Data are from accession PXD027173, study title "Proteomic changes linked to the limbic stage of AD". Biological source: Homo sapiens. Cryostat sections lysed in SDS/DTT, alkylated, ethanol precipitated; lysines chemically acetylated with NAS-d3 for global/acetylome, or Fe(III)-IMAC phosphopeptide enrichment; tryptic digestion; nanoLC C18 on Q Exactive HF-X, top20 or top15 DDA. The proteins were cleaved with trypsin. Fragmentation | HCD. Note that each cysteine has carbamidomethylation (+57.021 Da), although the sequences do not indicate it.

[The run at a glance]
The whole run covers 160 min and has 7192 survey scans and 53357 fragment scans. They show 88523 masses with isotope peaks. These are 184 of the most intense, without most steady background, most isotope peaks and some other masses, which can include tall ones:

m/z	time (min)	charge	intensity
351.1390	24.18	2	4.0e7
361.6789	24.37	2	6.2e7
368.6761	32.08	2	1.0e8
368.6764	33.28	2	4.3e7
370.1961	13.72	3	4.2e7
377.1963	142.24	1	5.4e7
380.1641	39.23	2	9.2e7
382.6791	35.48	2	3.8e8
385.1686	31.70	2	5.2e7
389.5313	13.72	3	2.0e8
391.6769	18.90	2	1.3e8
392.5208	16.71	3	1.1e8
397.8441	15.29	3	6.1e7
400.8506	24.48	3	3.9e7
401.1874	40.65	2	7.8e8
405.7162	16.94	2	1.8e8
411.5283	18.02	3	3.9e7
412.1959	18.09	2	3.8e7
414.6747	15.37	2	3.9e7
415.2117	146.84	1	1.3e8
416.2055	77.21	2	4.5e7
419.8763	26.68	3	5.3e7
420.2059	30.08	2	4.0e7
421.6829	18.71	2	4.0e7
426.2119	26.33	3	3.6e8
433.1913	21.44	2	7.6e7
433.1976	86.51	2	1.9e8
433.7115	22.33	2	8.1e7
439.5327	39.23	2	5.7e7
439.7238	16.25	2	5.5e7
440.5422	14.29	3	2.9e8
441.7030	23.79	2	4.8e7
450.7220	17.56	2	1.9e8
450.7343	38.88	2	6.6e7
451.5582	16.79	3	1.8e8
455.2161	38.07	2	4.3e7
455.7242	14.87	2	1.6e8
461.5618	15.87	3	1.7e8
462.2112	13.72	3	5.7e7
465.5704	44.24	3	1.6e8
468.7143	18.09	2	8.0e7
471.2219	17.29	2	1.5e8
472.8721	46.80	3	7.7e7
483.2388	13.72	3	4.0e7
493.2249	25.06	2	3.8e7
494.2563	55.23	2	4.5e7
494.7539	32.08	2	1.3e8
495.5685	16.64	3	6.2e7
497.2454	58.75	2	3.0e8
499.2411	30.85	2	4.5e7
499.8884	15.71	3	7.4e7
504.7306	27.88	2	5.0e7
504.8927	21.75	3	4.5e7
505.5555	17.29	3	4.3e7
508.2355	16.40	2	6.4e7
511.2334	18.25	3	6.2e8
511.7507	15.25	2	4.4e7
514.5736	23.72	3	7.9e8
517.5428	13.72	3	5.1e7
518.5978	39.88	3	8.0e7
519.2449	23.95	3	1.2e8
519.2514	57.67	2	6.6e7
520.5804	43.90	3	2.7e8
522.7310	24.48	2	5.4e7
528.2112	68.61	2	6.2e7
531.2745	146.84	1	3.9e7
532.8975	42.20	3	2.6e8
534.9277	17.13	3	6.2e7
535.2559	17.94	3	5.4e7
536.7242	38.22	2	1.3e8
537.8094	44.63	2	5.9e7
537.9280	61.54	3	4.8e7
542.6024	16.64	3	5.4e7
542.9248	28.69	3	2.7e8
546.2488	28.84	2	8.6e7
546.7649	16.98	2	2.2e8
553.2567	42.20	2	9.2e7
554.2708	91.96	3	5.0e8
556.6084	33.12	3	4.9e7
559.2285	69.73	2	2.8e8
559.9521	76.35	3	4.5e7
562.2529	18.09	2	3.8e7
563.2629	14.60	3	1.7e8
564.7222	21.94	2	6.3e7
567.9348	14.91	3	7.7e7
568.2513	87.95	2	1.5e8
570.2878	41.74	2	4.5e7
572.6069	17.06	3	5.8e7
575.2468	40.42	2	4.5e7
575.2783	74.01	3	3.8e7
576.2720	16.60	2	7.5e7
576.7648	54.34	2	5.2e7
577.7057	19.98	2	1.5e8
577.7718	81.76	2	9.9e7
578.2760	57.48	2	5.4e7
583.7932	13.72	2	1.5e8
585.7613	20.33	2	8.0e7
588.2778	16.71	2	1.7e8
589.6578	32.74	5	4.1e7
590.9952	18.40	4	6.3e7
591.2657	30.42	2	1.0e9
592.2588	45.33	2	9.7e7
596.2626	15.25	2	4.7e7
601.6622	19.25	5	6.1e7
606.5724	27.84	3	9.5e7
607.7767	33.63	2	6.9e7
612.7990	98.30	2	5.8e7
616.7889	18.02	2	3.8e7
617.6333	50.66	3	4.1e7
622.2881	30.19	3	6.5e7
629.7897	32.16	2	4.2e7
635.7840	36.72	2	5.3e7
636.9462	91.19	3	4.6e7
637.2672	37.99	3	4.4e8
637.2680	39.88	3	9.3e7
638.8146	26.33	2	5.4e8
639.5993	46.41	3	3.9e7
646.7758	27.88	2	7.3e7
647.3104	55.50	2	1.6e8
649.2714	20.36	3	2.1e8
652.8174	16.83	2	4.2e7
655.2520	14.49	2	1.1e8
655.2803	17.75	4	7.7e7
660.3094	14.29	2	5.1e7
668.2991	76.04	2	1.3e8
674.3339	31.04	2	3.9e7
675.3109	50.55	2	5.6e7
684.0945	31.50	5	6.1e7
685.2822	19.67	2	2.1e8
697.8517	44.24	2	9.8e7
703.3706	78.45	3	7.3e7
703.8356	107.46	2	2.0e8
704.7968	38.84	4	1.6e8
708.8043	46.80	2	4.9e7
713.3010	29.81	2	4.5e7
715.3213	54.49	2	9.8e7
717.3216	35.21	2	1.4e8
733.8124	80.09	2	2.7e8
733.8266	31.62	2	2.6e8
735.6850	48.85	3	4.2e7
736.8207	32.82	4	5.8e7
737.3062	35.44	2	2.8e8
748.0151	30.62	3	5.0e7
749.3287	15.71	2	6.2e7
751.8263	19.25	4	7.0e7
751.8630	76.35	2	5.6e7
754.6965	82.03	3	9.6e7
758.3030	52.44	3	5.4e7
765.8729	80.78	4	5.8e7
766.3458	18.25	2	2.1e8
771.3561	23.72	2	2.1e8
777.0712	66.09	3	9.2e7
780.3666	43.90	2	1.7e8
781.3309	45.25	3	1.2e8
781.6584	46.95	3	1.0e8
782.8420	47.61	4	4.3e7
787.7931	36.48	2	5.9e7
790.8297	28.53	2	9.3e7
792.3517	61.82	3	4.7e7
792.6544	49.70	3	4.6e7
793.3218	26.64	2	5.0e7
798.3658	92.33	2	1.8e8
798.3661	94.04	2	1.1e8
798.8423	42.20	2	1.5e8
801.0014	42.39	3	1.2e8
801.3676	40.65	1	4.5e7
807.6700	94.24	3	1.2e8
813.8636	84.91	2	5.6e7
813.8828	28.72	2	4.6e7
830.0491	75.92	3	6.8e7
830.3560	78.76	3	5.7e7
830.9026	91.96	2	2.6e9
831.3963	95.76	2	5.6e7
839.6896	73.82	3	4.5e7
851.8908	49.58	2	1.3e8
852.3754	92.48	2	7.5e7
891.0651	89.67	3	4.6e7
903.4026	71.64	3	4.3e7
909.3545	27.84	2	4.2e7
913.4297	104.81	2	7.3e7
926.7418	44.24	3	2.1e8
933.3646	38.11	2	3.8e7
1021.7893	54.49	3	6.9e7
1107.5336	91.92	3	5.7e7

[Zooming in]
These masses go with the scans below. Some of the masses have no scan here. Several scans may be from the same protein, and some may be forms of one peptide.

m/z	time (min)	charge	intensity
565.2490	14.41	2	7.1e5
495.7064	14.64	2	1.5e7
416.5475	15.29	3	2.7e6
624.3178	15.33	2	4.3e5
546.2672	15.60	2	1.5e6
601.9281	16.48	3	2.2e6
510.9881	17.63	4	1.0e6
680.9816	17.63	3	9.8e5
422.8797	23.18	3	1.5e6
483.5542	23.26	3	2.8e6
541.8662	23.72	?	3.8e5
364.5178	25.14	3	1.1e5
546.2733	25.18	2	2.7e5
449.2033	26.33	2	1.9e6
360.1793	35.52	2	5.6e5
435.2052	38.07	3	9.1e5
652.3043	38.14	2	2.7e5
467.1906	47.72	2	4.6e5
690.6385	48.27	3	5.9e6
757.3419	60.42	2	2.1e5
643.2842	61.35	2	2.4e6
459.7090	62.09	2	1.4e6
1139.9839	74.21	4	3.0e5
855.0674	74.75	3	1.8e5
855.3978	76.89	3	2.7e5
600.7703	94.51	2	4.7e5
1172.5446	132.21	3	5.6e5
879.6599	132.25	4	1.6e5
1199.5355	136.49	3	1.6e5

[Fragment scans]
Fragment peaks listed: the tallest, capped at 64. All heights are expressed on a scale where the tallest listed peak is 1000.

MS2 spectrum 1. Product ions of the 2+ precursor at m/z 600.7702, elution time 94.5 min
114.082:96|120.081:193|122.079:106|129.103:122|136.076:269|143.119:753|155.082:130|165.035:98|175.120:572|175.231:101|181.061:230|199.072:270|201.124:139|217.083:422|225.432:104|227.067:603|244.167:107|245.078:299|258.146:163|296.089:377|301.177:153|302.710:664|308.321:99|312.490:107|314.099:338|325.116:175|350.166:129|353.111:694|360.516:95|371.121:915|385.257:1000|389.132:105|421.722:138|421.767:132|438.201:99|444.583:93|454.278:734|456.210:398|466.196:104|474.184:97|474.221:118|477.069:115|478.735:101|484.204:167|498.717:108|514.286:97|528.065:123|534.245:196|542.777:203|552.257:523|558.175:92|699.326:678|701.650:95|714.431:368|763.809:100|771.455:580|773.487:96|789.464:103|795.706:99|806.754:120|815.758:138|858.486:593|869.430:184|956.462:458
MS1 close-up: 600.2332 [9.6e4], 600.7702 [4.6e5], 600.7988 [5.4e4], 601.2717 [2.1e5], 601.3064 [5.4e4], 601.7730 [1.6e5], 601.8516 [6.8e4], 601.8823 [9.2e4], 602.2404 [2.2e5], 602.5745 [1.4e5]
Proposed sequence: EDSGLFS[+79.9663]PIR
Match probability: 99%
From: A-kinase anchor protein 11 (AKAP11, Q9UKA4)
Fragment ions: 120.081 (F immonium) | 175.120 (y1) | 217.083 (a2) | 227.067 (b2-H2O) | 245.078 (b2) | 258.146 (internal SGL) | 301.177 (y5-H3PO4²⁺) | 314.099 (b3-H2O) | 350.166 (y5²⁺) | 371.121 (b4-H2O) | 385.257 (y3) | 389.132 (b4) | 454.278 (y4-H3PO4) | 478.735 (y8²⁺) | 484.204 (b5-H2O) | 534.245 (y4-H2O) | 552.257 (y4) | 699.326 (y5) | 714.431 (y6-H3PO4) | 771.455 (y7-H3PO4) | 858.486 (y8-H3PO4) | 869.430 (y7) | 956.462 (y8)

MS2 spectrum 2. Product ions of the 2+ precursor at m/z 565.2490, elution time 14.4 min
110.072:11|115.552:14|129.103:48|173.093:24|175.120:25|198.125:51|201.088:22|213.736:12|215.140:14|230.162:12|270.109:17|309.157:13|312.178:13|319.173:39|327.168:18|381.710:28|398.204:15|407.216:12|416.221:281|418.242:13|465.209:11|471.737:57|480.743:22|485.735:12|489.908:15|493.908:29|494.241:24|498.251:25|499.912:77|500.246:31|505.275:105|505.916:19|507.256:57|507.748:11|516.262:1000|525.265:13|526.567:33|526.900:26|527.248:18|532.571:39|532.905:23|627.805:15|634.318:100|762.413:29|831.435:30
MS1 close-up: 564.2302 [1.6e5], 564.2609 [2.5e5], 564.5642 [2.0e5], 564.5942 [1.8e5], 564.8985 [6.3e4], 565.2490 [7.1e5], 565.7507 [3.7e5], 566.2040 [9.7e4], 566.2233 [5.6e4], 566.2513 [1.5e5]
Proposed sequence: AES[+79.9663]KESVGSR
Match probability: 99%
From: Microtubule-associated protein 1S (MAP1S, Q66K74)
Fragment ions: 173.093 (a2) | 175.120 (y1) | 201.088 (b2) | 270.109 (b3-H3PO4) | 319.173 (y3) | 381.710 (y7²⁺) | 398.204 (b4-H3PO4) | 416.221 (y8-H3PO4²⁺) | 418.242 (y4) | 465.209 (y8²⁺) | 480.743 (y9-H3PO4²⁺) | 505.275 (y5) | 516.262 (precursor-H3PO4²⁺) | 527.248 (b5-H3PO4) | 634.318 (y6) | 762.413 (y7) | 831.435 (y8-H3PO4)

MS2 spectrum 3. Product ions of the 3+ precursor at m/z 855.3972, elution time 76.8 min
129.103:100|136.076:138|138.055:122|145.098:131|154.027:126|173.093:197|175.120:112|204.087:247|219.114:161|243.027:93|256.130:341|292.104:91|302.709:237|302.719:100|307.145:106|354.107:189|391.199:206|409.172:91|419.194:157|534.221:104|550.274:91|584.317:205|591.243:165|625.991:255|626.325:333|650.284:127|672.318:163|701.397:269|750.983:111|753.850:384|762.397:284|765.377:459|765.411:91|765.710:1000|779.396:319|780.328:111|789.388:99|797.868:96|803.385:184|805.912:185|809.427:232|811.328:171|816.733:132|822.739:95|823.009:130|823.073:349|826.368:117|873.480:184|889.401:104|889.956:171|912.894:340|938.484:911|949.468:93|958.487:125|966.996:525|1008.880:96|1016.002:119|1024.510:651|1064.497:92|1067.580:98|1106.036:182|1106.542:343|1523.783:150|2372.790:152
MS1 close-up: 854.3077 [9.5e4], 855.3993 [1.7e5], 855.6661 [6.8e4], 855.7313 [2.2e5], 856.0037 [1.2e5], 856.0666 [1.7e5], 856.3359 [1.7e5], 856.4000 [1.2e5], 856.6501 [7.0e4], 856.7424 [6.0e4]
Proposed sequence: TAT[+79.9663]YN[+0.9840]GPPASPSLSHEATPLSQTR
Match probability: 90%
From: MAP/microtubule affinity-regulating kinase 3 (MARK3, P27448)
Fragment ions: 136.076 (Y immonium) | 145.098 (a2) | 173.093 (b2) | 175.120 (y1) | 256.130 (b3-H3PO4) | 354.107 (b3) | 419.194 (b4-H3PO4) | 534.221 (b5-H3PO4) | 591.243 (b6-H3PO4) | 701.397 (y6) | 762.397 (y14²⁺) | 805.912 (y15²⁺) | 822.739 (precursor-H3PO4³⁺) | 873.480 (y8) | 889.956 (y17²⁺) | 938.484 (y18²⁺) | 958.487 (y19-NH3²⁺) | 966.996 (y19²⁺) | 1016.002 (y20-NH3²⁺) | 1024.510 (y20²⁺) | 1106.036 (y21²⁺) | 1106.542 (y21²⁺ 13C) | 1523.783 (y14)

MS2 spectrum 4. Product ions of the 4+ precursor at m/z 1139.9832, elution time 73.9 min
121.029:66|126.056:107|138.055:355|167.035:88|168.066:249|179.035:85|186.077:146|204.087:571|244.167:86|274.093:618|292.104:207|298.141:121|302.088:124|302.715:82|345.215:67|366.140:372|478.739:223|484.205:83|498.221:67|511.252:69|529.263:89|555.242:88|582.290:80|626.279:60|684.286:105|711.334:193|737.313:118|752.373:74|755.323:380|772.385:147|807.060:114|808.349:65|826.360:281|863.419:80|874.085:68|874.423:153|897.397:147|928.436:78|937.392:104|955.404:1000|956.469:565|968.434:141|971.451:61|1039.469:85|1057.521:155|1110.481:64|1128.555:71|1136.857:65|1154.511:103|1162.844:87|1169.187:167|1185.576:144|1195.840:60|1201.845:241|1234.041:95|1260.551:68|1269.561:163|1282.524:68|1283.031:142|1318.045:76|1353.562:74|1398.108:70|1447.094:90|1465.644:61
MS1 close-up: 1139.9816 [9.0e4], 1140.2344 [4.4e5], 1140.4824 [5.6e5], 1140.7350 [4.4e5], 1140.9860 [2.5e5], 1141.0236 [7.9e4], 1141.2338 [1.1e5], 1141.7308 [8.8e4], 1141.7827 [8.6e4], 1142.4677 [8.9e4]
Proposed sequence: no confident match

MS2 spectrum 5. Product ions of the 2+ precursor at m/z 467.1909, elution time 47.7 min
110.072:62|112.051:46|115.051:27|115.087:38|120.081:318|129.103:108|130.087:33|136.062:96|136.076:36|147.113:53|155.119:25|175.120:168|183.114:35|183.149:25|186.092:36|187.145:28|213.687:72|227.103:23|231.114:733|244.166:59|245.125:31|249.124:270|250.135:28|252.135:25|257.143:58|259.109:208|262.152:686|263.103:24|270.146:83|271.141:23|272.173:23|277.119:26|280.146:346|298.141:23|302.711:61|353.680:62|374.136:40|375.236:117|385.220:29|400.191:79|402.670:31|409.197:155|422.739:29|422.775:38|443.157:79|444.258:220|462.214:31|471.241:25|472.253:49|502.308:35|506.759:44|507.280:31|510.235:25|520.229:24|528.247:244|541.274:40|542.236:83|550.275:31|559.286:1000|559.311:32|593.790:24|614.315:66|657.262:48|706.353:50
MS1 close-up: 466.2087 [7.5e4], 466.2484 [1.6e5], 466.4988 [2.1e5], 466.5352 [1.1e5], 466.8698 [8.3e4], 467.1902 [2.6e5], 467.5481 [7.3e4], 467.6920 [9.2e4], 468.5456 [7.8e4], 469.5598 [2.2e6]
Proposed sequence: EFDS[+79.9663]ISR
Match probability: 99%
From: Beta-soluble NSF attachment protein (NAPB, Q9H115)
Fragment ions: 120.081 (F immonium) | 175.120 (y1) | 245.125 (y2-NH3) | 249.124 (a2) | 259.109 (b2-H2O) | 262.152 (y2) | 263.103 (internal FD) | 277.119 (b2) | 280.146 (y5-H3PO4²⁺) | 353.680 (y6-H3PO4²⁺) | 374.136 (b3-H2O) | 375.236 (y3) | 402.670 (y6²⁺) | 444.258 (y4-H3PO4) | 542.236 (y4) | 559.286 (y5-H3PO4) | 657.262 (y5) | 706.353 (y6-H3PO4)

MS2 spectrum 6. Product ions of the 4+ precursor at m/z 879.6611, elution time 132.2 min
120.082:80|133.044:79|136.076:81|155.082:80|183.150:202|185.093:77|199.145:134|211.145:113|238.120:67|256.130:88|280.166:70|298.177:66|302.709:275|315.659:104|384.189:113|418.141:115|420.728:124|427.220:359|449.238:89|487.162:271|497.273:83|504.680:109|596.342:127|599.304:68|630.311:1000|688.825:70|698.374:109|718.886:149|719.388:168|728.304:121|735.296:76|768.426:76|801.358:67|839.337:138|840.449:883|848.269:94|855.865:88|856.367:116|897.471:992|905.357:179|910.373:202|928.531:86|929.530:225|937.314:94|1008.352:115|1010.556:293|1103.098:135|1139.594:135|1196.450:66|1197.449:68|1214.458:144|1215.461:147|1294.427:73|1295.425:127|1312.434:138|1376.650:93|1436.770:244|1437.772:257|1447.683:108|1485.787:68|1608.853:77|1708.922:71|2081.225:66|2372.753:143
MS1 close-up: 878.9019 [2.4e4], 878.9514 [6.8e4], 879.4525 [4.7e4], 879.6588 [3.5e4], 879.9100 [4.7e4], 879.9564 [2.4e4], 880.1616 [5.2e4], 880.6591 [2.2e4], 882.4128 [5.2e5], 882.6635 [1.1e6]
Proposed sequence: CGEAS[+79.9663]PPSAACGSPASQLVATPSLELGPIPAGEEK
Match probability: 85%
From: Microtubule-associated protein 1S (MAP1S, Q66K74)
Fragment ions: 133.044 (a1) | 155.082 (internal GP) | 183.150 (internal PI-CO) | 185.093 (internal PS) | 211.145 (internal PI) | 238.120 (internal PSA-H2O) | 256.130 (internal PSA) | 280.166 (internal PSL-H2O) | 298.177 (internal PSL) | 315.659 (y6²⁺) | 384.189 (internal PASQ) | 418.141 (b4) | 420.728 (y8²⁺) | 427.220 (internal PSLE) | 449.238 (y9²⁺) | 487.162 (b5-H3PO4) | 497.273 (internal PASQL) | 596.342 (internal PASQLV) | 630.311 (y6) | 718.886 (y14²⁺) | 719.388 (y14²⁺ 13C) | 839.337 (b9-H3PO4) | 840.449 (y8) | 848.269 (b8-H2O) | 897.471 (y9) | 910.373 (b10-H3PO4) | 937.314 (b9) | 1008.352 (b10) | 1010.556 (y10) | 1139.594 (y11) | 1214.458 (b13-H3PO4) | 1215.461 (b13-H3PO4 13C) | 1294.427 (b13-H2O) | 1312.434 (b13) | 1436.770 (y14) | 1437.772 (y14 13C) | 1608.853 (y16)

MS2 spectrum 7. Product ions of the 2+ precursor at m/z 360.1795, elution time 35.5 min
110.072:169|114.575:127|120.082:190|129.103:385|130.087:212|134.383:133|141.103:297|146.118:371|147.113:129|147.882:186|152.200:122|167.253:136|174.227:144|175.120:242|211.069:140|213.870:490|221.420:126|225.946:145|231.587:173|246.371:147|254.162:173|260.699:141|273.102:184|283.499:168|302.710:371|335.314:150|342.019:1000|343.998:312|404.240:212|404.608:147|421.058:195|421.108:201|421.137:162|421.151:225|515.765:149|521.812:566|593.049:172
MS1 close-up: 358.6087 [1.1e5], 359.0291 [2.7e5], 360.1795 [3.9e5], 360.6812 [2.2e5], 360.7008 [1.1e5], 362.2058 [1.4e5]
Proposed sequence: unknown

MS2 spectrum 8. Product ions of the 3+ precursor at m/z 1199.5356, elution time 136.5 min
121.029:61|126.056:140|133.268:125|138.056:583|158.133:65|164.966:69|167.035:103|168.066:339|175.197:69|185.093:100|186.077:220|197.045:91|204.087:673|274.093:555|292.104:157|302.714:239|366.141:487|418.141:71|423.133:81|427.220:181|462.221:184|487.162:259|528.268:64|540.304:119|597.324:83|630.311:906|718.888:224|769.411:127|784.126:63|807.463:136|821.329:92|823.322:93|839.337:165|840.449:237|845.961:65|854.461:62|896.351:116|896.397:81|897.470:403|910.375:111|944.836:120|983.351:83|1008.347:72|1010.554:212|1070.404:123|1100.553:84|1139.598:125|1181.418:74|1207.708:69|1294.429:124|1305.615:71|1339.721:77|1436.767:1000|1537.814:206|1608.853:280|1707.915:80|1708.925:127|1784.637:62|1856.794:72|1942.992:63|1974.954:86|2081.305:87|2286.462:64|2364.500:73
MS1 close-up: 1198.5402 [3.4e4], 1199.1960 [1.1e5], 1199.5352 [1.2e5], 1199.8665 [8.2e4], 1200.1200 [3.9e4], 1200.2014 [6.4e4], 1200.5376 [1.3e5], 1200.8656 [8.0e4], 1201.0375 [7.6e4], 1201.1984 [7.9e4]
Proposed sequence: CGEAS[+79.9663]PPSAACGS[+79.9663]PASQLVATPSLELGPIPAGEEK as its M+1 isotope
Match probability: 75%
Other contenders: CGEAS[+79.9663]PPSAACGSPAS[+79.9663]QLVATPSLELGPIPAGEEK as its M+1 isotope 10%; CGEASPPS[+79.9663]AACGS[+79.9663]PASQLVATPSLELGPIPAGEEK as its M+1 isotope 5%
From: Microtubule-associated protein 1S (MAP1S, Q66K74)
Fragment ions, assuming the first: 185.093 (internal PS) | 418.141 (b4) | 427.220 (internal PSLE) | 462.221 (y4) | 487.162 (b5-H3PO4) | 540.304 (internal PSLEL) | 597.324 (internal PSLELG) | 630.311 (y6) | 718.888 (y14²⁺) | 769.411 (y15²⁺) | 839.337 (b9-H3PO4) | 840.449 (y8) | 854.461 (y17²⁺) | 897.470 (y9) | 910.375 (b10-H3PO4) | 1008.347 (b10) | 1010.554 (y10) | 1070.404 (b11-H3PO4) | 1139.598 (y11) | 1294.429 (b13-H3PO4) | 1339.721 (y13) | 1436.767 (y14) | 1537.814 (y15) | 1608.853 (y16) | 1707.915 (y17) | 1708.925 (y17 13C)

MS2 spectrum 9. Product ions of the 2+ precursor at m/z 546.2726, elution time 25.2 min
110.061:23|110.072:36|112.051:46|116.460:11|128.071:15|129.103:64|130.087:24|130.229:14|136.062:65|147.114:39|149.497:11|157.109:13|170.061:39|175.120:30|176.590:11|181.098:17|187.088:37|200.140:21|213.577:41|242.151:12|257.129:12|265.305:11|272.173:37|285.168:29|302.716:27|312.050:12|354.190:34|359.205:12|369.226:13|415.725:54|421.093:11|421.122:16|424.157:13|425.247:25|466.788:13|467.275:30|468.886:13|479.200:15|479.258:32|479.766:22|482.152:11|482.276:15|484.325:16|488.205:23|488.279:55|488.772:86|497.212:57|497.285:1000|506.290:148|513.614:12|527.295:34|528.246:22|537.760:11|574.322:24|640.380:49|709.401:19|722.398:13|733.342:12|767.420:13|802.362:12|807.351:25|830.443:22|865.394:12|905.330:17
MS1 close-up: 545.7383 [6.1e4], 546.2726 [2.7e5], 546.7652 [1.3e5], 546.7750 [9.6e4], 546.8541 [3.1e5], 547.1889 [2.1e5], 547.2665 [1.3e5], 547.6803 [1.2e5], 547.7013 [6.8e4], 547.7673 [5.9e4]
Proposed sequence: RQS[+79.9663]LPASPR
Match probability: 99%
From: MAP7 domain-containing protein 1 (MAP7D1, Q3KQU3)
Fragment ions: 157.109 (y1-H2O) | 175.120 (y1) | 272.173 (y2) | 285.168 (b2) | 354.190 (b3-H3PO4) | 359.205 (y3) | 467.275 (b4-H3PO4) | 497.285 (precursor-H3PO4²⁺) | 527.295 (y5) | 537.760 (precursor-NH3²⁺) | 640.380 (y6) | 709.401 (y7-H3PO4) | 722.398 (b7-H3PO4) | 733.342 (b6) | 802.362 (b7-H2O)

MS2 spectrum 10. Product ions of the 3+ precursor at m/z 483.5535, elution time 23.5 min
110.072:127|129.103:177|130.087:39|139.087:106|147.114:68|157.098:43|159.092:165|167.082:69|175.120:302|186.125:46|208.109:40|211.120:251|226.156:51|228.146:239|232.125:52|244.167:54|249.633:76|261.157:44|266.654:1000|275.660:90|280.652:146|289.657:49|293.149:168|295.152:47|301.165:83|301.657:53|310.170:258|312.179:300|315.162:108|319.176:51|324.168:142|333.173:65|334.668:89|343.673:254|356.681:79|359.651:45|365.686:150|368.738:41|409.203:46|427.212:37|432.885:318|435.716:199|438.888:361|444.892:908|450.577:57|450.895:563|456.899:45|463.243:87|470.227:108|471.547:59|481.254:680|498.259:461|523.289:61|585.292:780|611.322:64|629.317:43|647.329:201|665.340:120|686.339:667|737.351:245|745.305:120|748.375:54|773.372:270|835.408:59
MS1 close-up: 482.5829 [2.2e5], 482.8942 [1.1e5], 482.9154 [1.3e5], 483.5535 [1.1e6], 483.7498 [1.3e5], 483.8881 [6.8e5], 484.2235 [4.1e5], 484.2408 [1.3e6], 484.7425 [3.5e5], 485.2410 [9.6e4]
Proposed sequence: ARPSS[+79.9663]PSTSWHR
Match probability: 95%
From: MAP7 domain-containing protein 1 (MAP7D1, Q3KQU3)
Fragment ions: 110.072 (H immonium) | 159.092 (W immonium) | 175.120 (y1) | 211.120 (b2-NH3) | 228.146 (b2) | 249.633 (y3²⁺) | 289.657 (b6-H3PO4²⁺) | 293.149 (y4²⁺) | 295.152 (y2-NH3) | 312.179 (y2) | 333.173 (b7-H3PO4²⁺) | 334.668 (y5-H2O²⁺) | 343.673 (y5²⁺) | 427.212 (b9-H3PO4²⁺) | 435.716 (y7²⁺) | 450.895 (precursor-H3PO4³⁺) | 470.227 (y8-H3PO4²⁺) | 481.254 (b5-H3PO4) | 498.259 (y3) | 585.292 (y4) | 665.340 (b7-H3PO4) | 686.339 (y5) | 745.305 (b7-H2O) | 773.372 (y6)

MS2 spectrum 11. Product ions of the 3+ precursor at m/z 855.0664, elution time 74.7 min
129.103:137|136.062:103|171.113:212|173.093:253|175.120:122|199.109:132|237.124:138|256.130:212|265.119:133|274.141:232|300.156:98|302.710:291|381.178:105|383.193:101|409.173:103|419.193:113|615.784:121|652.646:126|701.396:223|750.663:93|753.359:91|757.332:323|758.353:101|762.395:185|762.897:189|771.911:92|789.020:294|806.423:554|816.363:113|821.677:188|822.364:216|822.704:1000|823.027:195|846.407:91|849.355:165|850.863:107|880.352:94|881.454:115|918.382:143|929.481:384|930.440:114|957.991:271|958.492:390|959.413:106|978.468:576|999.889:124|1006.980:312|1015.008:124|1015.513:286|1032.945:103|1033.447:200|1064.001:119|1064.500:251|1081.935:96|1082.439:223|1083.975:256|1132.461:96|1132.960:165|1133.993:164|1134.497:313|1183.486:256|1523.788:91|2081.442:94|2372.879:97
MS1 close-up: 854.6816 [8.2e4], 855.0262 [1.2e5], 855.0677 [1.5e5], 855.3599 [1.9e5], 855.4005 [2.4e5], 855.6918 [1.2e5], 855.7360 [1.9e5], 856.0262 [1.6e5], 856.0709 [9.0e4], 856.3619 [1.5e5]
Compared with scan 3, the neutral mass is about 0.99 Da lighter. The peaks in common include that scan's b2, y1, y6, y14 and y14²⁺.
Proposed sequence: TATYNGPPAS[+79.9663]PSLSHEATPLSQTR
Match probability: 90%
From: MAP/microtubule affinity-regulating kinase 3 (MARK3, P27448)
Fragment ions: 173.093 (b2) | 175.120 (y1) | 256.130 (b3-H2O) | 274.141 (b3) | 419.193 (b4-H2O) | 701.396 (y6) | 762.395 (y14²⁺) | 762.897 (y14²⁺ 13C) | 929.481 (y18-H3PO4²⁺) | 957.991 (y19-H3PO4²⁺) | 958.492 (y19-H3PO4²⁺ 13C) | 978.468 (y18²⁺) | 1006.980 (y19²⁺) | 1015.008 (y20-H3PO4²⁺) | 1015.513 (y20-H3PO4²⁺ 13C) | 1064.001 (y20²⁺) | 1064.500 (y20²⁺ 13C) | 1523.788 (y14)

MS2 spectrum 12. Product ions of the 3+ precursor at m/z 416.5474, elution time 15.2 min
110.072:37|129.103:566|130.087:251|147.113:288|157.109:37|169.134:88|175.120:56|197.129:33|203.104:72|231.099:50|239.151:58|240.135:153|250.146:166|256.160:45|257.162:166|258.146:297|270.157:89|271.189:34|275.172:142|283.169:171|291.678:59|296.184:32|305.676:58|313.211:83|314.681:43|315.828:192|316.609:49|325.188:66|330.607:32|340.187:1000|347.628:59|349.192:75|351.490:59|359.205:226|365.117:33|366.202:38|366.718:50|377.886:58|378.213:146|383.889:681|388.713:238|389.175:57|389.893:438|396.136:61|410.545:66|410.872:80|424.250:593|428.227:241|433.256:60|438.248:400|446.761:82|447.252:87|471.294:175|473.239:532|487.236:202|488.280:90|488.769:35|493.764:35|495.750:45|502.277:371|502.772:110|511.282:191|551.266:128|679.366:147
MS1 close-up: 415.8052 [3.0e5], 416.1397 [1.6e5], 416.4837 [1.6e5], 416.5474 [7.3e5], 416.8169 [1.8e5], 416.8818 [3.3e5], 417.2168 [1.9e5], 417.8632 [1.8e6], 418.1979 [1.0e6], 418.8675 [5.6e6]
Proposed sequence: RRPEAS[+79.9663]PVQK
Match probability: 99%
From: MAP7 domain-containing protein 1 (MAP7D1, Q3KQU3)
Fragment ions: 129.103 (y1-H2O) | 130.087 (y1-NH3) | 147.113 (y1) | 157.109 (b2²⁺) | 169.134 (internal PV-CO) | 197.129 (internal PV) | 257.162 (y2-H2O) | 258.146 (y2-NH3) | 270.157 (b4²⁺) | 275.172 (y2) | 296.184 (b2-NH3) | 305.676 (b5²⁺) | 313.211 (b2) | 325.188 (internal PVQ) | 340.187 (b6-H3PO4²⁺) | 383.889 (precursor-H3PO4³⁺) | 388.713 (b7-H3PO4²⁺) | 389.175 (b6²⁺) | 410.545 (precursor-H2O³⁺) | 410.872 (precursor-NH3³⁺) | 438.248 (b8-H3PO4²⁺) | 471.294 (y4) | 487.236 (b8²⁺) | 502.277 (b9-H3PO4²⁺) | 551.266 (b9²⁺) | 679.366 (b6-H3PO4)

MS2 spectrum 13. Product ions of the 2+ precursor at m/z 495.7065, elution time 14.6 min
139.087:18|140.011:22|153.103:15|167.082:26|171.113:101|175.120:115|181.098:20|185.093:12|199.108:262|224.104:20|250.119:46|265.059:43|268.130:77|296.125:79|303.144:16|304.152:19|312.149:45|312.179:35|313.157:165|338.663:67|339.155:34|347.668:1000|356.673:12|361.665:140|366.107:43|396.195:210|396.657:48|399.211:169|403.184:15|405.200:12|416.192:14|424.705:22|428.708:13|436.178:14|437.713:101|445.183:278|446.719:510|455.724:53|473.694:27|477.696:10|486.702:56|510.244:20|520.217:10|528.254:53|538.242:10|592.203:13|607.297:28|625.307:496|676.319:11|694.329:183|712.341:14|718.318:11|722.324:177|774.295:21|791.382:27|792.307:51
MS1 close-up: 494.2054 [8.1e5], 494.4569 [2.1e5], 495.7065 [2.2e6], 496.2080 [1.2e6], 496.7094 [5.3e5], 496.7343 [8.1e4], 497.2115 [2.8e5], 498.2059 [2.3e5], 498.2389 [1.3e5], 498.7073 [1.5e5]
Proposed sequence: TPS[+79.9663]PESHR
Match probability: 99%
From: Microtubule-associated protein 1S (MAP1S, Q66K74)
Fragment ions: 171.113 (a2) | 175.120 (y1) | 181.098 (b2-H2O) | 199.108 (b2) | 265.059 (internal PS[+79.9663]) | 268.130 (b3-H3PO4) | 304.152 (y5-H2O²⁺) | 312.179 (y2) | 313.157 (y5²⁺) | 347.668 (y6-H3PO4²⁺) | 366.107 (b3) | 396.195 (y7-H3PO4²⁺) | 396.657 (y6²⁺) | 399.211 (y3) | 436.178 (y7-H2O²⁺) | 445.183 (y7²⁺) | 446.719 (precursor-H3PO4²⁺) | 486.702 (precursor-H2O²⁺) | 510.244 (y4-H2O) | 528.254 (y4) | 592.203 (b5) | 607.297 (y5-H2O) | 625.307 (y5) | 694.329 (y6-H3PO4) | 718.318 (b7-H3PO4) | 774.295 (y6-H2O) | 791.382 (y7-H3PO4) | 792.307 (y6)

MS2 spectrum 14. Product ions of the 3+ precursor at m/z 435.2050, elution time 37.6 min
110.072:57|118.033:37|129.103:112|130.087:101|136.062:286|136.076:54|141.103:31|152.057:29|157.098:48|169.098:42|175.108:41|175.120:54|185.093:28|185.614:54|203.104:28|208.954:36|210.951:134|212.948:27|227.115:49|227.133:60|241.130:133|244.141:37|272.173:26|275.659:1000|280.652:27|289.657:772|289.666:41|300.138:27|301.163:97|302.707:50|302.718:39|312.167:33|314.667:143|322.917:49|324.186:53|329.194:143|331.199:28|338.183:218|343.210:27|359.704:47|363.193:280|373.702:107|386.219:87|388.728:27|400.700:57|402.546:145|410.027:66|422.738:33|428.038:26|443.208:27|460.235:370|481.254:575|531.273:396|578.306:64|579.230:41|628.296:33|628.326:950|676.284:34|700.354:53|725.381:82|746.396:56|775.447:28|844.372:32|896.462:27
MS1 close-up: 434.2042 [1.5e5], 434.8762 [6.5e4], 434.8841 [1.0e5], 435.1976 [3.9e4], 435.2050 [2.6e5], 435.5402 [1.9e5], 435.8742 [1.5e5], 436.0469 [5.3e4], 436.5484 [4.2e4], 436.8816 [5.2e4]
Proposed sequence: SRGPT[+79.9663]PPAMGPR
Match probability: 98%
From: MAP7 domain-containing protein 1 (MAP7D1, Q3KQU3)
Fragment ions: 141.103 (internal PA-CO) | 169.098 (internal PA) | 175.120 (y1) | 227.115 (b2-NH3) | 241.130 (b5-H3PO4²⁺) | 244.141 (b2) | 272.173 (y2) | 289.657 (b6-H3PO4²⁺) | 300.138 (internal PAM) | 301.163 (b3) | 312.167 (y3-NH3) | 314.667 (y6²⁺) | 329.194 (y3) | 338.183 (b7-H3PO4²⁺) | 363.193 (y7²⁺) | 373.702 (b8-H3PO4²⁺) | 402.546 (precursor-H3PO4³⁺) | 443.208 (y4-NH3) | 460.235 (y4) | 481.254 (b5-H3PO4) | 531.273 (y5) | 578.306 (b6-H3PO4) | 579.230 (b5) | 628.326 (y6) | 676.284 (b6) | 725.381 (y7) | 746.396 (b8-H3PO4) | 844.372 (b8)

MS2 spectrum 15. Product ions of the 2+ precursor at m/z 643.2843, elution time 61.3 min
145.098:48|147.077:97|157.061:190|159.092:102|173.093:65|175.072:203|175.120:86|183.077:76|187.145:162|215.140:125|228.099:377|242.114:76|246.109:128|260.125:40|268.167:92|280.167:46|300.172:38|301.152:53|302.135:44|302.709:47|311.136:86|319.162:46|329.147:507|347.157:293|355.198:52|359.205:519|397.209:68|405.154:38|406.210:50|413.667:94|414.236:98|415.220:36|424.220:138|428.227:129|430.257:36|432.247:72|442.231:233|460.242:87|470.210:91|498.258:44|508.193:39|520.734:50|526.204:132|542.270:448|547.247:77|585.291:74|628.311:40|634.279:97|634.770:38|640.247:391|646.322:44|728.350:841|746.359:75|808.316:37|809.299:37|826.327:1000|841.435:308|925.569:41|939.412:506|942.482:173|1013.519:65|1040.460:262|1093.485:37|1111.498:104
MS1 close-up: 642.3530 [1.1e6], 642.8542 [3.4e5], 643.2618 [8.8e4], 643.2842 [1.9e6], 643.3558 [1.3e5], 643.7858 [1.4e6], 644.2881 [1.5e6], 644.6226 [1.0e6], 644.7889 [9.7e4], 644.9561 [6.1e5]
Proposed sequence: SSATLWNS[+79.9663]PSR
Match probability: 98%
From: MAP7 domain-containing protein 1 (MAP7D1, Q3KQU3)
Fragment ions: 145.098 (internal AT-CO) | 147.077 (a2) | 157.061 (b2-H2O) | 159.092 (W immonium) | 173.093 (internal AT) | 175.072 (b2) | 175.120 (y1) | 187.145 (internal TL-CO) | 215.140 (internal TL) | 228.099 (b3-H2O) | 242.114 (internal SAT-H2O) | 246.109 (b3) | 260.125 (internal SAT) | 300.172 (internal LW) | 319.162 (a4) | 329.147 (b4-H2O) | 347.157 (b4) | 359.205 (y3) | 405.154 (y6-NH3²⁺) | 413.667 (y6²⁺) | 428.227 (y4-H3PO4) | 432.247 (a5) | 442.231 (b5-H2O) | 460.242 (b5) | 470.210 (y7²⁺) | 508.193 (y4-H2O) | 520.734 (y8²⁺) | 526.204 (y4) | 542.270 (y5-H3PO4) | 547.247 (y9-H2O²⁺) | 628.311 (b6-H2O) | 634.279 (precursor-H2O²⁺) | 634.770 (precursor-NH3²⁺) | 640.247 (y5) | 646.322 (b6) | 728.350 (y6-H3PO4) | 808.316 (y6-H2O) | 809.299 (y6-NH3) | 826.327 (y6) | 841.435 (y7-H3PO4) | 939.412 (y7) | 942.482 (y8-H3PO4) | 1013.519 (y9-H3PO4) | 1040.460 (y8) | 1093.485 (y9-H2O) | 1111.498 (y9)

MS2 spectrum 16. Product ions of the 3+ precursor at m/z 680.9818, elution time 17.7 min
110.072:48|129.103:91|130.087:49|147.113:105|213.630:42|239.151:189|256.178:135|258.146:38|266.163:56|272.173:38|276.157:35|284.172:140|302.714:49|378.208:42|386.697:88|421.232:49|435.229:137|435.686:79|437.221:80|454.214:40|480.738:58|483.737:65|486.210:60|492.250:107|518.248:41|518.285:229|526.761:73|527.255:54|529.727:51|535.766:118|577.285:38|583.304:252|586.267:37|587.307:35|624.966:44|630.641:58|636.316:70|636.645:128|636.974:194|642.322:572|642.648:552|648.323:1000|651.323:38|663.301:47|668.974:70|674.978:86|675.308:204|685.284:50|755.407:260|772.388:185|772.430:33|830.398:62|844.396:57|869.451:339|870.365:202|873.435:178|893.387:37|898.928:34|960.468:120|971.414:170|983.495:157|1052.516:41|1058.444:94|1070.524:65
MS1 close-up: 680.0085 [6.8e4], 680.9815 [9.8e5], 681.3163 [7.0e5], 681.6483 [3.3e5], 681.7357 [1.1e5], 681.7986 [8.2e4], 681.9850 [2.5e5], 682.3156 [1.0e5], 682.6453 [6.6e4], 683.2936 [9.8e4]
Proposed sequence: VRPSSDLNNSTGQS[+79.9663]PHHK
Match probability: 99%
From: MAP/microtubule affinity-regulating kinase 3 (MARK3, P27448)
Fragment ions: 110.072 (H immonium) | 129.103 (y1-H2O) | 130.087 (y1-NH3) | 147.113 (y1) | 239.151 (b2-NH3) | 256.178 (b2) | 266.163 (y2-H2O) | 284.172 (y2) | 378.208 (b7²⁺) | 386.697 (y7-H3PO4²⁺) | 421.232 (y3) | 435.229 (b8²⁺) | 435.686 (y7²⁺) | 437.221 (y8-H3PO4²⁺) | 480.738 (y9-H3PO4²⁺) | 483.737 (b9-NH3²⁺) | 486.210 (y8²⁺) | 492.250 (b9²⁺) | 518.285 (y4) | 526.761 (b10-H2O²⁺) | 527.255 (b10-NH3²⁺) | 529.727 (y9²⁺) | 535.766 (b10²⁺) | 577.285 (b11-H2O²⁺) | 587.307 (y5-H3PO4) | 642.322 (b6) | 648.323 (precursor-H3PO4³⁺) | 651.323 (y12-H3PO4²⁺) | 674.978 (precursor-H2O³⁺) | 675.308 (precursor-NH3³⁺) | 685.284 (y5) | 755.407 (b7) | 772.388 (y7-H3PO4) | 830.398 (b16-H3PO4²⁺) | 844.396 (y16-H3PO4²⁺) | 869.451 (b8) | 870.365 (y7) | 873.435 (y8-H3PO4) | 893.387 (y16²⁺) | 898.928 (b17-H3PO4²⁺) | 960.468 (y9-H3PO4) | 971.414 (y8) | 983.495 (b9) | 1052.516 (b10-H2O) | 1058.444 (y9) | 1070.524 (b10)

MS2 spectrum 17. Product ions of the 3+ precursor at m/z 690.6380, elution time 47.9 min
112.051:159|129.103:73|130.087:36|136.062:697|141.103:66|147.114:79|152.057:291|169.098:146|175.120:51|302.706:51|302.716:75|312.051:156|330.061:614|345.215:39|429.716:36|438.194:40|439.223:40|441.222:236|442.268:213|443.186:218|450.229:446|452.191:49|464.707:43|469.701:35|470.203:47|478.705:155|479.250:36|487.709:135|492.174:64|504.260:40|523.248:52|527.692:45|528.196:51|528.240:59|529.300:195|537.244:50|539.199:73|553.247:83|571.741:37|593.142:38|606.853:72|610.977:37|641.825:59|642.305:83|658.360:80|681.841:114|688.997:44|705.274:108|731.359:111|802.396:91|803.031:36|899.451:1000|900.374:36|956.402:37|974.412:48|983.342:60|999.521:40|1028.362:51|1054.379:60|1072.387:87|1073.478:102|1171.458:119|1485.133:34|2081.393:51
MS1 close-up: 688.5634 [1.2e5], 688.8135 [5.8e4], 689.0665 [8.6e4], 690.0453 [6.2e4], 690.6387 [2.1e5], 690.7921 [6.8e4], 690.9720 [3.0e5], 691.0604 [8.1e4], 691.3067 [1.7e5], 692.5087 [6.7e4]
Proposed sequence: RS[+79.9663]SQPS[+79.9663]PTAVPASDSPPTK
Match probability: 50%
Other contenders: RSS[+79.9663]QPS[+79.9663]PTAVPASDSPPTK 50%
From: MAP7 domain-containing protein 1 (MAP7D1, Q3KQU3)
Fragment ions, assuming the first: 129.103 (y1-H2O) | 130.087 (y1-NH3) | 141.103 (internal PA-CO) | 147.114 (y1) | 169.098 (internal PA) | 345.215 (y3) | 441.222 (b4-H3PO4) | 442.268 (y4) | 450.229 (y9²⁺) | 452.191 (b8-H3PO4²⁺) | 487.709 (b9-H3PO4²⁺) | 492.174 (b8-H2O²⁺) | 527.692 (b9-H2O²⁺) | 528.196 (b9-H2O²⁺ 13C) | 529.300 (y5) | 537.244 (b10-H3PO4²⁺) | 539.199 (b4) | 705.274 (b6-H3PO4) | 731.359 (y7) | 802.396 (y8) | 899.451 (y9) | 974.412 (b9-H3PO4) | 983.342 (b8-H2O) | 1054.379 (b9-H2O) | 1072.387 (b9) | 1073.478 (b10-H3PO4) | 1171.458 (b10)

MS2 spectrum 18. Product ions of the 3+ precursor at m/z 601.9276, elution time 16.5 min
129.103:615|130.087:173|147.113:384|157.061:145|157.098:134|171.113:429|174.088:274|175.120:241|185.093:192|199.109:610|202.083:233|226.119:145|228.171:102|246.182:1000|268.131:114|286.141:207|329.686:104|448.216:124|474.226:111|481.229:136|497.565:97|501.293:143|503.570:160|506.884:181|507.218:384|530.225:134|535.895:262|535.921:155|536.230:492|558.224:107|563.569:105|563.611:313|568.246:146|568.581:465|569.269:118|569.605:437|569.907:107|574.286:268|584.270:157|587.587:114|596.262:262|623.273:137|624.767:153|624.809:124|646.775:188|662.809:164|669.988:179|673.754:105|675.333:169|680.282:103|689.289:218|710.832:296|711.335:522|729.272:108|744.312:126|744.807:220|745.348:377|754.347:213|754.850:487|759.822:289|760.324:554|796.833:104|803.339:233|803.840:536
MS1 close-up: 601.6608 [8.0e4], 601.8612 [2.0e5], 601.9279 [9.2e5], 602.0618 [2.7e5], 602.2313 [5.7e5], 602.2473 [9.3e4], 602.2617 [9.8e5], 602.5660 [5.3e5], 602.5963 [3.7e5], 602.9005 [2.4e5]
Relative to scan 13, the neutral mass is about 813.36 Da heavier. The peaks in common include that scan's b2 and y1. Moved by the same mass, divided by the ion's charge: scan 13's y6²⁺ to 803.339 (y14²⁺ here).
Proposed sequence: TPSPESHRS[+79.9663]PAEGSER
Match probability: 60%
Other contenders: TPSPES[+79.9663]HRSPAEGSER 30%
From: Microtubule-associated protein 1S (MAP1S, Q66K74)
Fragment ions, assuming the first: 171.113 (a2) | 175.120 (y1) | 199.109 (b2) | 268.131 (b3-H2O) | 286.141 (b3) | 448.216 (y4) | 481.229 (b9-H3PO4²⁺) | 506.884 (y13³⁺) | 535.895 (y14³⁺) | 536.230 (y14³⁺ 13C) | 558.224 (internal HRS[+79.9663]P) | 568.246 (y15³⁺) | 569.269 (precursor-H3PO4³⁺) | 646.775 (y11²⁺) | 710.832 (y13-H3PO4²⁺) | 745.348 (y7) | 754.347 (y14-H3PO4²⁺) | 759.822 (y13²⁺) | 803.339 (y14²⁺)

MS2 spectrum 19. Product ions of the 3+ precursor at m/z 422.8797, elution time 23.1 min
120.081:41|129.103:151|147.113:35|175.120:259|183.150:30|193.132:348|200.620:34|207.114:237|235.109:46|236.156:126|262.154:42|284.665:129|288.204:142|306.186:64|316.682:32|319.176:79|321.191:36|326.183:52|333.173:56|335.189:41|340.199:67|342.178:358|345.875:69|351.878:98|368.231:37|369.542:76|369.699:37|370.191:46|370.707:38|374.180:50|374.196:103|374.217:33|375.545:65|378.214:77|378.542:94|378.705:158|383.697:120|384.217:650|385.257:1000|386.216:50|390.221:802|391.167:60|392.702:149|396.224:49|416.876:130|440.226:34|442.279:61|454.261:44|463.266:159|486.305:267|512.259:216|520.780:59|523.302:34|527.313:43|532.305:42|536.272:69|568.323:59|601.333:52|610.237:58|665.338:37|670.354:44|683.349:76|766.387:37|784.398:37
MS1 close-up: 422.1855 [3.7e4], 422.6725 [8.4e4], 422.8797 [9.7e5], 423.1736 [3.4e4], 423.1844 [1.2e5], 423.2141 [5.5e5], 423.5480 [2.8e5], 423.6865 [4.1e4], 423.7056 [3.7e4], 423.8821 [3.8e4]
Proposed sequence: GGAQVLGS[+79.9663]GATLR
Match probability: 30%
Other contenders: GGAQVLGSGAT[+79.9663]LR 25%
From: Kin of IRRE-like protein 2 (KIRREL2, Q6UWL6), if the peptide is right
Fragment ions, assuming the first: 175.120 (y1) | 288.204 (y2) | 390.221 (precursor-H3PO4³⁺) | 416.876 (precursor-H2O³⁺) | 442.279 (y4-H2O)

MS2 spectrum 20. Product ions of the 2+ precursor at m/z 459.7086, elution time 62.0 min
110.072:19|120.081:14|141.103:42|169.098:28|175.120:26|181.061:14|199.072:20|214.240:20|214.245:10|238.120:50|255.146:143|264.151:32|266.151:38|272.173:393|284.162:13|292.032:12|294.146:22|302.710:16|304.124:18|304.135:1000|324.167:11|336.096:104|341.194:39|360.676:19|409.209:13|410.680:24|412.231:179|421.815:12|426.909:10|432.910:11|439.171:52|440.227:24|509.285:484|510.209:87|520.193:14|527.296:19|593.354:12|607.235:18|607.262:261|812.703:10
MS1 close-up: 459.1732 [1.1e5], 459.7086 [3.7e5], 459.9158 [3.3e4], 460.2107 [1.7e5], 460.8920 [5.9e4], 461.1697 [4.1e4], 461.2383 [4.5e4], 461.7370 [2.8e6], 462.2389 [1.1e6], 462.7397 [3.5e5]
Proposed sequence: [-17.0265]-QSLPAS[+79.9663]PR
Match probability: 99%
From: MAP7 domain-containing protein 1 (MAP7D1, Q3KQU3)
Fragment ions: 141.103 (internal PA-CO) | 169.098 (internal PA) | 175.120 (y1) | 181.061 (b2-H2O) | 199.072 (b2) | 255.146 (y2-NH3) | 272.173 (y2) | 284.162 (a3) | 294.146 (b3-H2O) | 304.135 (y5²⁺) | 336.096 (internal PAS[+79.9663]) | 341.194 (y3-H3PO4) | 360.676 (y6²⁺) | 409.209 (b4) | 412.231 (y4-H3PO4) | 439.171 (y3) | 509.285 (y5-H3PO4) | 510.209 (y4) | 607.262 (y5)

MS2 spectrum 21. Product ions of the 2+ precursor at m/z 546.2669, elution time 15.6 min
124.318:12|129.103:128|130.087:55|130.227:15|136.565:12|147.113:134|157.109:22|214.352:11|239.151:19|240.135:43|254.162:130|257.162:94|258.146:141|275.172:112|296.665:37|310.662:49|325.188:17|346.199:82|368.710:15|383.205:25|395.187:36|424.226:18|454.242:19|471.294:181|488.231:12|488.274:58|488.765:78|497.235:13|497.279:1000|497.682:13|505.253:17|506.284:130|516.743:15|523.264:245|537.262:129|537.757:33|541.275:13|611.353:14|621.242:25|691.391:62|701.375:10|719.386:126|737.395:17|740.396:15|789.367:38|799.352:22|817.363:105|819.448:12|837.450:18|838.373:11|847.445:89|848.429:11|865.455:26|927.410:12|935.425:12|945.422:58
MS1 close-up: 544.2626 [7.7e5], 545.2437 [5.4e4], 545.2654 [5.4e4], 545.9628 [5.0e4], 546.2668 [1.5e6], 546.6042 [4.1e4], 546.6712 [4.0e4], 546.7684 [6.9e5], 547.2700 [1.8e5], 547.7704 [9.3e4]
Relative to scan 12, this peptide measures about 156.10 Da lighter. Recurring here: scan 12's y1, y2 and y4.
Proposed sequence: RPEAS[+79.9663]PVQK
Match probability: 99%
From: MAP7 domain-containing protein 1 (MAP7D1, Q3KQU3)
Fragment ions: 129.103 (y1-H2O) | 130.087 (y1-NH3) | 147.113 (y1) | 254.162 (b2) | 257.162 (y2-H2O) | 258.146 (y2-NH3) | 275.172 (y2) | 310.662 (b6-H3PO4²⁺) | 325.188 (internal PVQ) | 383.205 (b3) | 424.226 (b8-H3PO4²⁺) | 454.242 (b4) | 471.294 (y4) | 497.279 (precursor-H3PO4²⁺) | 523.264 (b5-H3PO4) | 537.262 (precursor-H2O²⁺) | 537.757 (precursor-NH3²⁺) | 611.353 (y6-H3PO4) | 621.242 (b5) | 719.386 (b7-H3PO4) | 740.396 (y7-H3PO4) | 789.367 (a7) | 799.352 (b7-H2O) | 817.363 (b7) | 837.450 (y8-H3PO4) | 838.373 (y7) | 847.445 (b8-H3PO4) | 927.410 (b8-H2O) | 935.425 (y8) | 945.422 (b8)

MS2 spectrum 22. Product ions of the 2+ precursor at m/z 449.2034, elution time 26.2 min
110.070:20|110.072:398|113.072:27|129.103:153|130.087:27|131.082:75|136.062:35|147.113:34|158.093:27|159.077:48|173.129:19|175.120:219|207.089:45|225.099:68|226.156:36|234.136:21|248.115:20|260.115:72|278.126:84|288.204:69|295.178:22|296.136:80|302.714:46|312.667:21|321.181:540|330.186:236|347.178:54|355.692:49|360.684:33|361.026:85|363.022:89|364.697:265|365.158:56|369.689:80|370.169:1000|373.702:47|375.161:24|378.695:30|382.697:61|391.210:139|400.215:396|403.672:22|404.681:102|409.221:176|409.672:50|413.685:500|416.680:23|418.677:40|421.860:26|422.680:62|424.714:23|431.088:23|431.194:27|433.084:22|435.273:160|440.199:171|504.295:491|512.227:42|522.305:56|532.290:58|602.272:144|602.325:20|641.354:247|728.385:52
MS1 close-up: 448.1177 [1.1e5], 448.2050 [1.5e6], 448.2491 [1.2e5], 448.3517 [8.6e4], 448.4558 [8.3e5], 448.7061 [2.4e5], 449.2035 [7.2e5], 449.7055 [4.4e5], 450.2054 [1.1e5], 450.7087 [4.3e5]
Proposed sequence: ASHS[+79.9663]FLR
Match probability: 99%
From: Beta-soluble NSF attachment protein (NAPB, Q9H115)
Fragment ions: 110.072 (H immonium) | 131.082 (a2) | 158.093 (y1-NH3) | 159.077 (b2) | 175.120 (y1) | 207.089 (internal SH-H2O) | 225.099 (internal SH) | 278.126 (b3-H2O) | 288.204 (y2) | 296.136 (b3) | 321.181 (y5-H3PO4²⁺) | 364.697 (y6-H3PO4²⁺) | 365.158 (b4-H3PO4) | 370.169 (y5²⁺) | 400.215 (precursor-H3PO4²⁺) | 404.681 (y6-H2O²⁺) | 413.685 (y6²⁺) | 435.273 (y3) | 440.199 (precursor-H2O²⁺) | 504.295 (y4-H3PO4) | 512.227 (b5-H3PO4) | 602.272 (y4) | 641.354 (y5-H3PO4) | 728.385 (y6-H3PO4)

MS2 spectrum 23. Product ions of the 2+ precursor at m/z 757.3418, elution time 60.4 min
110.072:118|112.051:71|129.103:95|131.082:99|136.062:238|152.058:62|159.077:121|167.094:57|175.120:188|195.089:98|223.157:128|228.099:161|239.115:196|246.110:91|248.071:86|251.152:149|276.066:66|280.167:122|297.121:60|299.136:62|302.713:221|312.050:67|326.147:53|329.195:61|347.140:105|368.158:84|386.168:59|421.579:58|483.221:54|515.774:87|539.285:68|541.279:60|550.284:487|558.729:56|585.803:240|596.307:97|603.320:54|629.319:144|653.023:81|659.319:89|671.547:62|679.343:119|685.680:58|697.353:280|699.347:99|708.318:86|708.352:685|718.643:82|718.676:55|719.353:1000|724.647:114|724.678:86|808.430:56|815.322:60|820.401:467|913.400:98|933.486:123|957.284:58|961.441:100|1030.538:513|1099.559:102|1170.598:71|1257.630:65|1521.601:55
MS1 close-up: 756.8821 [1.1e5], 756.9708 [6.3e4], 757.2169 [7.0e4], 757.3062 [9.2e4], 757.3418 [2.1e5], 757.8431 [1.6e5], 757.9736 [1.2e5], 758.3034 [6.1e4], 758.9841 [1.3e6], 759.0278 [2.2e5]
Proposed sequence: SASAS[+79.9663]PLTPCSVTR
Match probability: 99%
From: MAP7 domain-containing protein 1 (MAP7D1, Q3KQU3)
Fragment ions: 131.082 (a2) | 159.077 (b2) | 175.120 (y1) | 228.099 (b3-H2O) | 246.110 (b3) | 248.071 (internal CS) | 299.136 (b4-H2O) | 347.140 (internal CSV) | 386.168 (b5-H3PO4) | 483.221 (b6-H3PO4) | 515.774 (y9²⁺) | 550.284 (y10-H3PO4²⁺) | 585.803 (y11-H3PO4²⁺) | 596.307 (b7-H3PO4) | 629.319 (y12-H3PO4²⁺) | 697.353 (b8-H3PO4) | 708.352 (precursor-H3PO4²⁺) | 719.353 (y6) | 820.401 (y7) | 933.486 (y8) | 1030.538 (y9) | 1099.559 (y10-H3PO4) | 1170.598 (y11-H3PO4) | 1257.630 (y12-H3PO4)

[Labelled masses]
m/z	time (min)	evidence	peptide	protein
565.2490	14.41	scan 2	AES[+79.9663]KESVGSR	MAP1S
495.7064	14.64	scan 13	TPS[+79.9663]PESHR	MAP1S
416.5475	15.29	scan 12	RRPEAS[+79.9663]PVQK	MAP7D1
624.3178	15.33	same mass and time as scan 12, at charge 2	RRPEAS[+79.9663]PVQK	MAP7D1
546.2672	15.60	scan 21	RPEAS[+79.9663]PVQK	MAP7D1
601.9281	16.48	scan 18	TPSPESHRS[+79.9663]PAEGSER (site uncertain)	MAP1S
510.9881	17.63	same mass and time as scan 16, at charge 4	VRPSSDLNNSTGQS[+79.9663]PHHK	MARK3
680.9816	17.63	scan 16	VRPSSDLNNSTGQS[+79.9663]PHHK	MARK3
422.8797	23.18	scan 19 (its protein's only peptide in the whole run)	GGAQVLGS[+79.9663]GATLR (only a guess)	KIRREL2, if the peptide is right (rests on one peptide)
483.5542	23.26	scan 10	ARPSS[+79.9663]PSTSWHR	MAP7D1
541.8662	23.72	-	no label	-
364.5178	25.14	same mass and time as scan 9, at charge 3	RQS[+79.9663]LPASPR	MAP7D1
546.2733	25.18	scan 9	RQS[+79.9663]LPASPR	MAP7D1
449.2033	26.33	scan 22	ASHS[+79.9663]FLR	NAPB
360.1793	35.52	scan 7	no label	-
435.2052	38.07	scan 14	SRGPT[+79.9663]PPAMGPR	MAP7D1
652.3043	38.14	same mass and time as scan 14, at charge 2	SRGPT[+79.9663]PPAMGPR	MAP7D1
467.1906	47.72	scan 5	EFDS[+79.9663]ISR	NAPB
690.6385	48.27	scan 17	RS[+79.9663]SQPS[+79.9663]PTAVPASDSPPTK (site uncertain)	MAP7D1
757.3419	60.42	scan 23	SASAS[+79.9663]PLTPCSVTR	MAP7D1
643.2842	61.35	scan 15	SSATLWNS[+79.9663]PSR	MAP7D1
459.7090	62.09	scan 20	[-17.0265]-QSLPAS[+79.9663]PR	MAP7D1
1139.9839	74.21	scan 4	no label	-
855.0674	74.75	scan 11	TATYNGPPAS[+79.9663]PSLSHEATPLSQTR	MARK3
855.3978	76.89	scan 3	TAT[+79.9663]YN[+0.9840]GPPASPSLSHEATPLSQTR	MARK3
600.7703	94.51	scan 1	EDSGLFS[+79.9663]PIR	AKAP11
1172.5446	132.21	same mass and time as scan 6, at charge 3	CGEAS[+79.9663]PPSAACGSPASQLVATPSLELGPIPAGEEK	MAP1S
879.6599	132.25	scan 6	CGEAS[+79.9663]PPSAACGSPASQLVATPSLELGPIPAGEEK	MAP1S
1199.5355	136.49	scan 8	CGEAS[+79.9663]PPSAACGS[+79.9663]PASQLVATPSLELGPIPAGEEK as its M+1 isotope (site uncertain)	MAP1S

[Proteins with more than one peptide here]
- Scans 2, 6, 8, 13 and 18: 4 peptides of Microtubule-associated protein 1S (MAP1S, Q66K74). These scans cover residues 470-479, 588-622 and 638-653 of its 1059 residues.
- Scans 3, 11 and 16: 2 peptides of MAP/microtubule affinity-regulating kinase 3 (MARK3, P27448). These scans cover residues 387-404 and 574-597 of its 753 residues.
- Scans 5 and 22: 2 peptides of Beta-soluble NSF attachment protein (NAPB, Q9H115). These scans cover residues 23-29 and 265-271 of its 298 residues.
- Scans 9, 10, 12, 14, 15, 17, 20, 21 and 23: 9 peptides of MAP7 domain-containing protein 1 (MAP7D1, Q3KQU3). These scans cover residues 93-104, 111-129, 273-283, 364-377, 405-414, 440-448 and 465-476 of its 841 residues.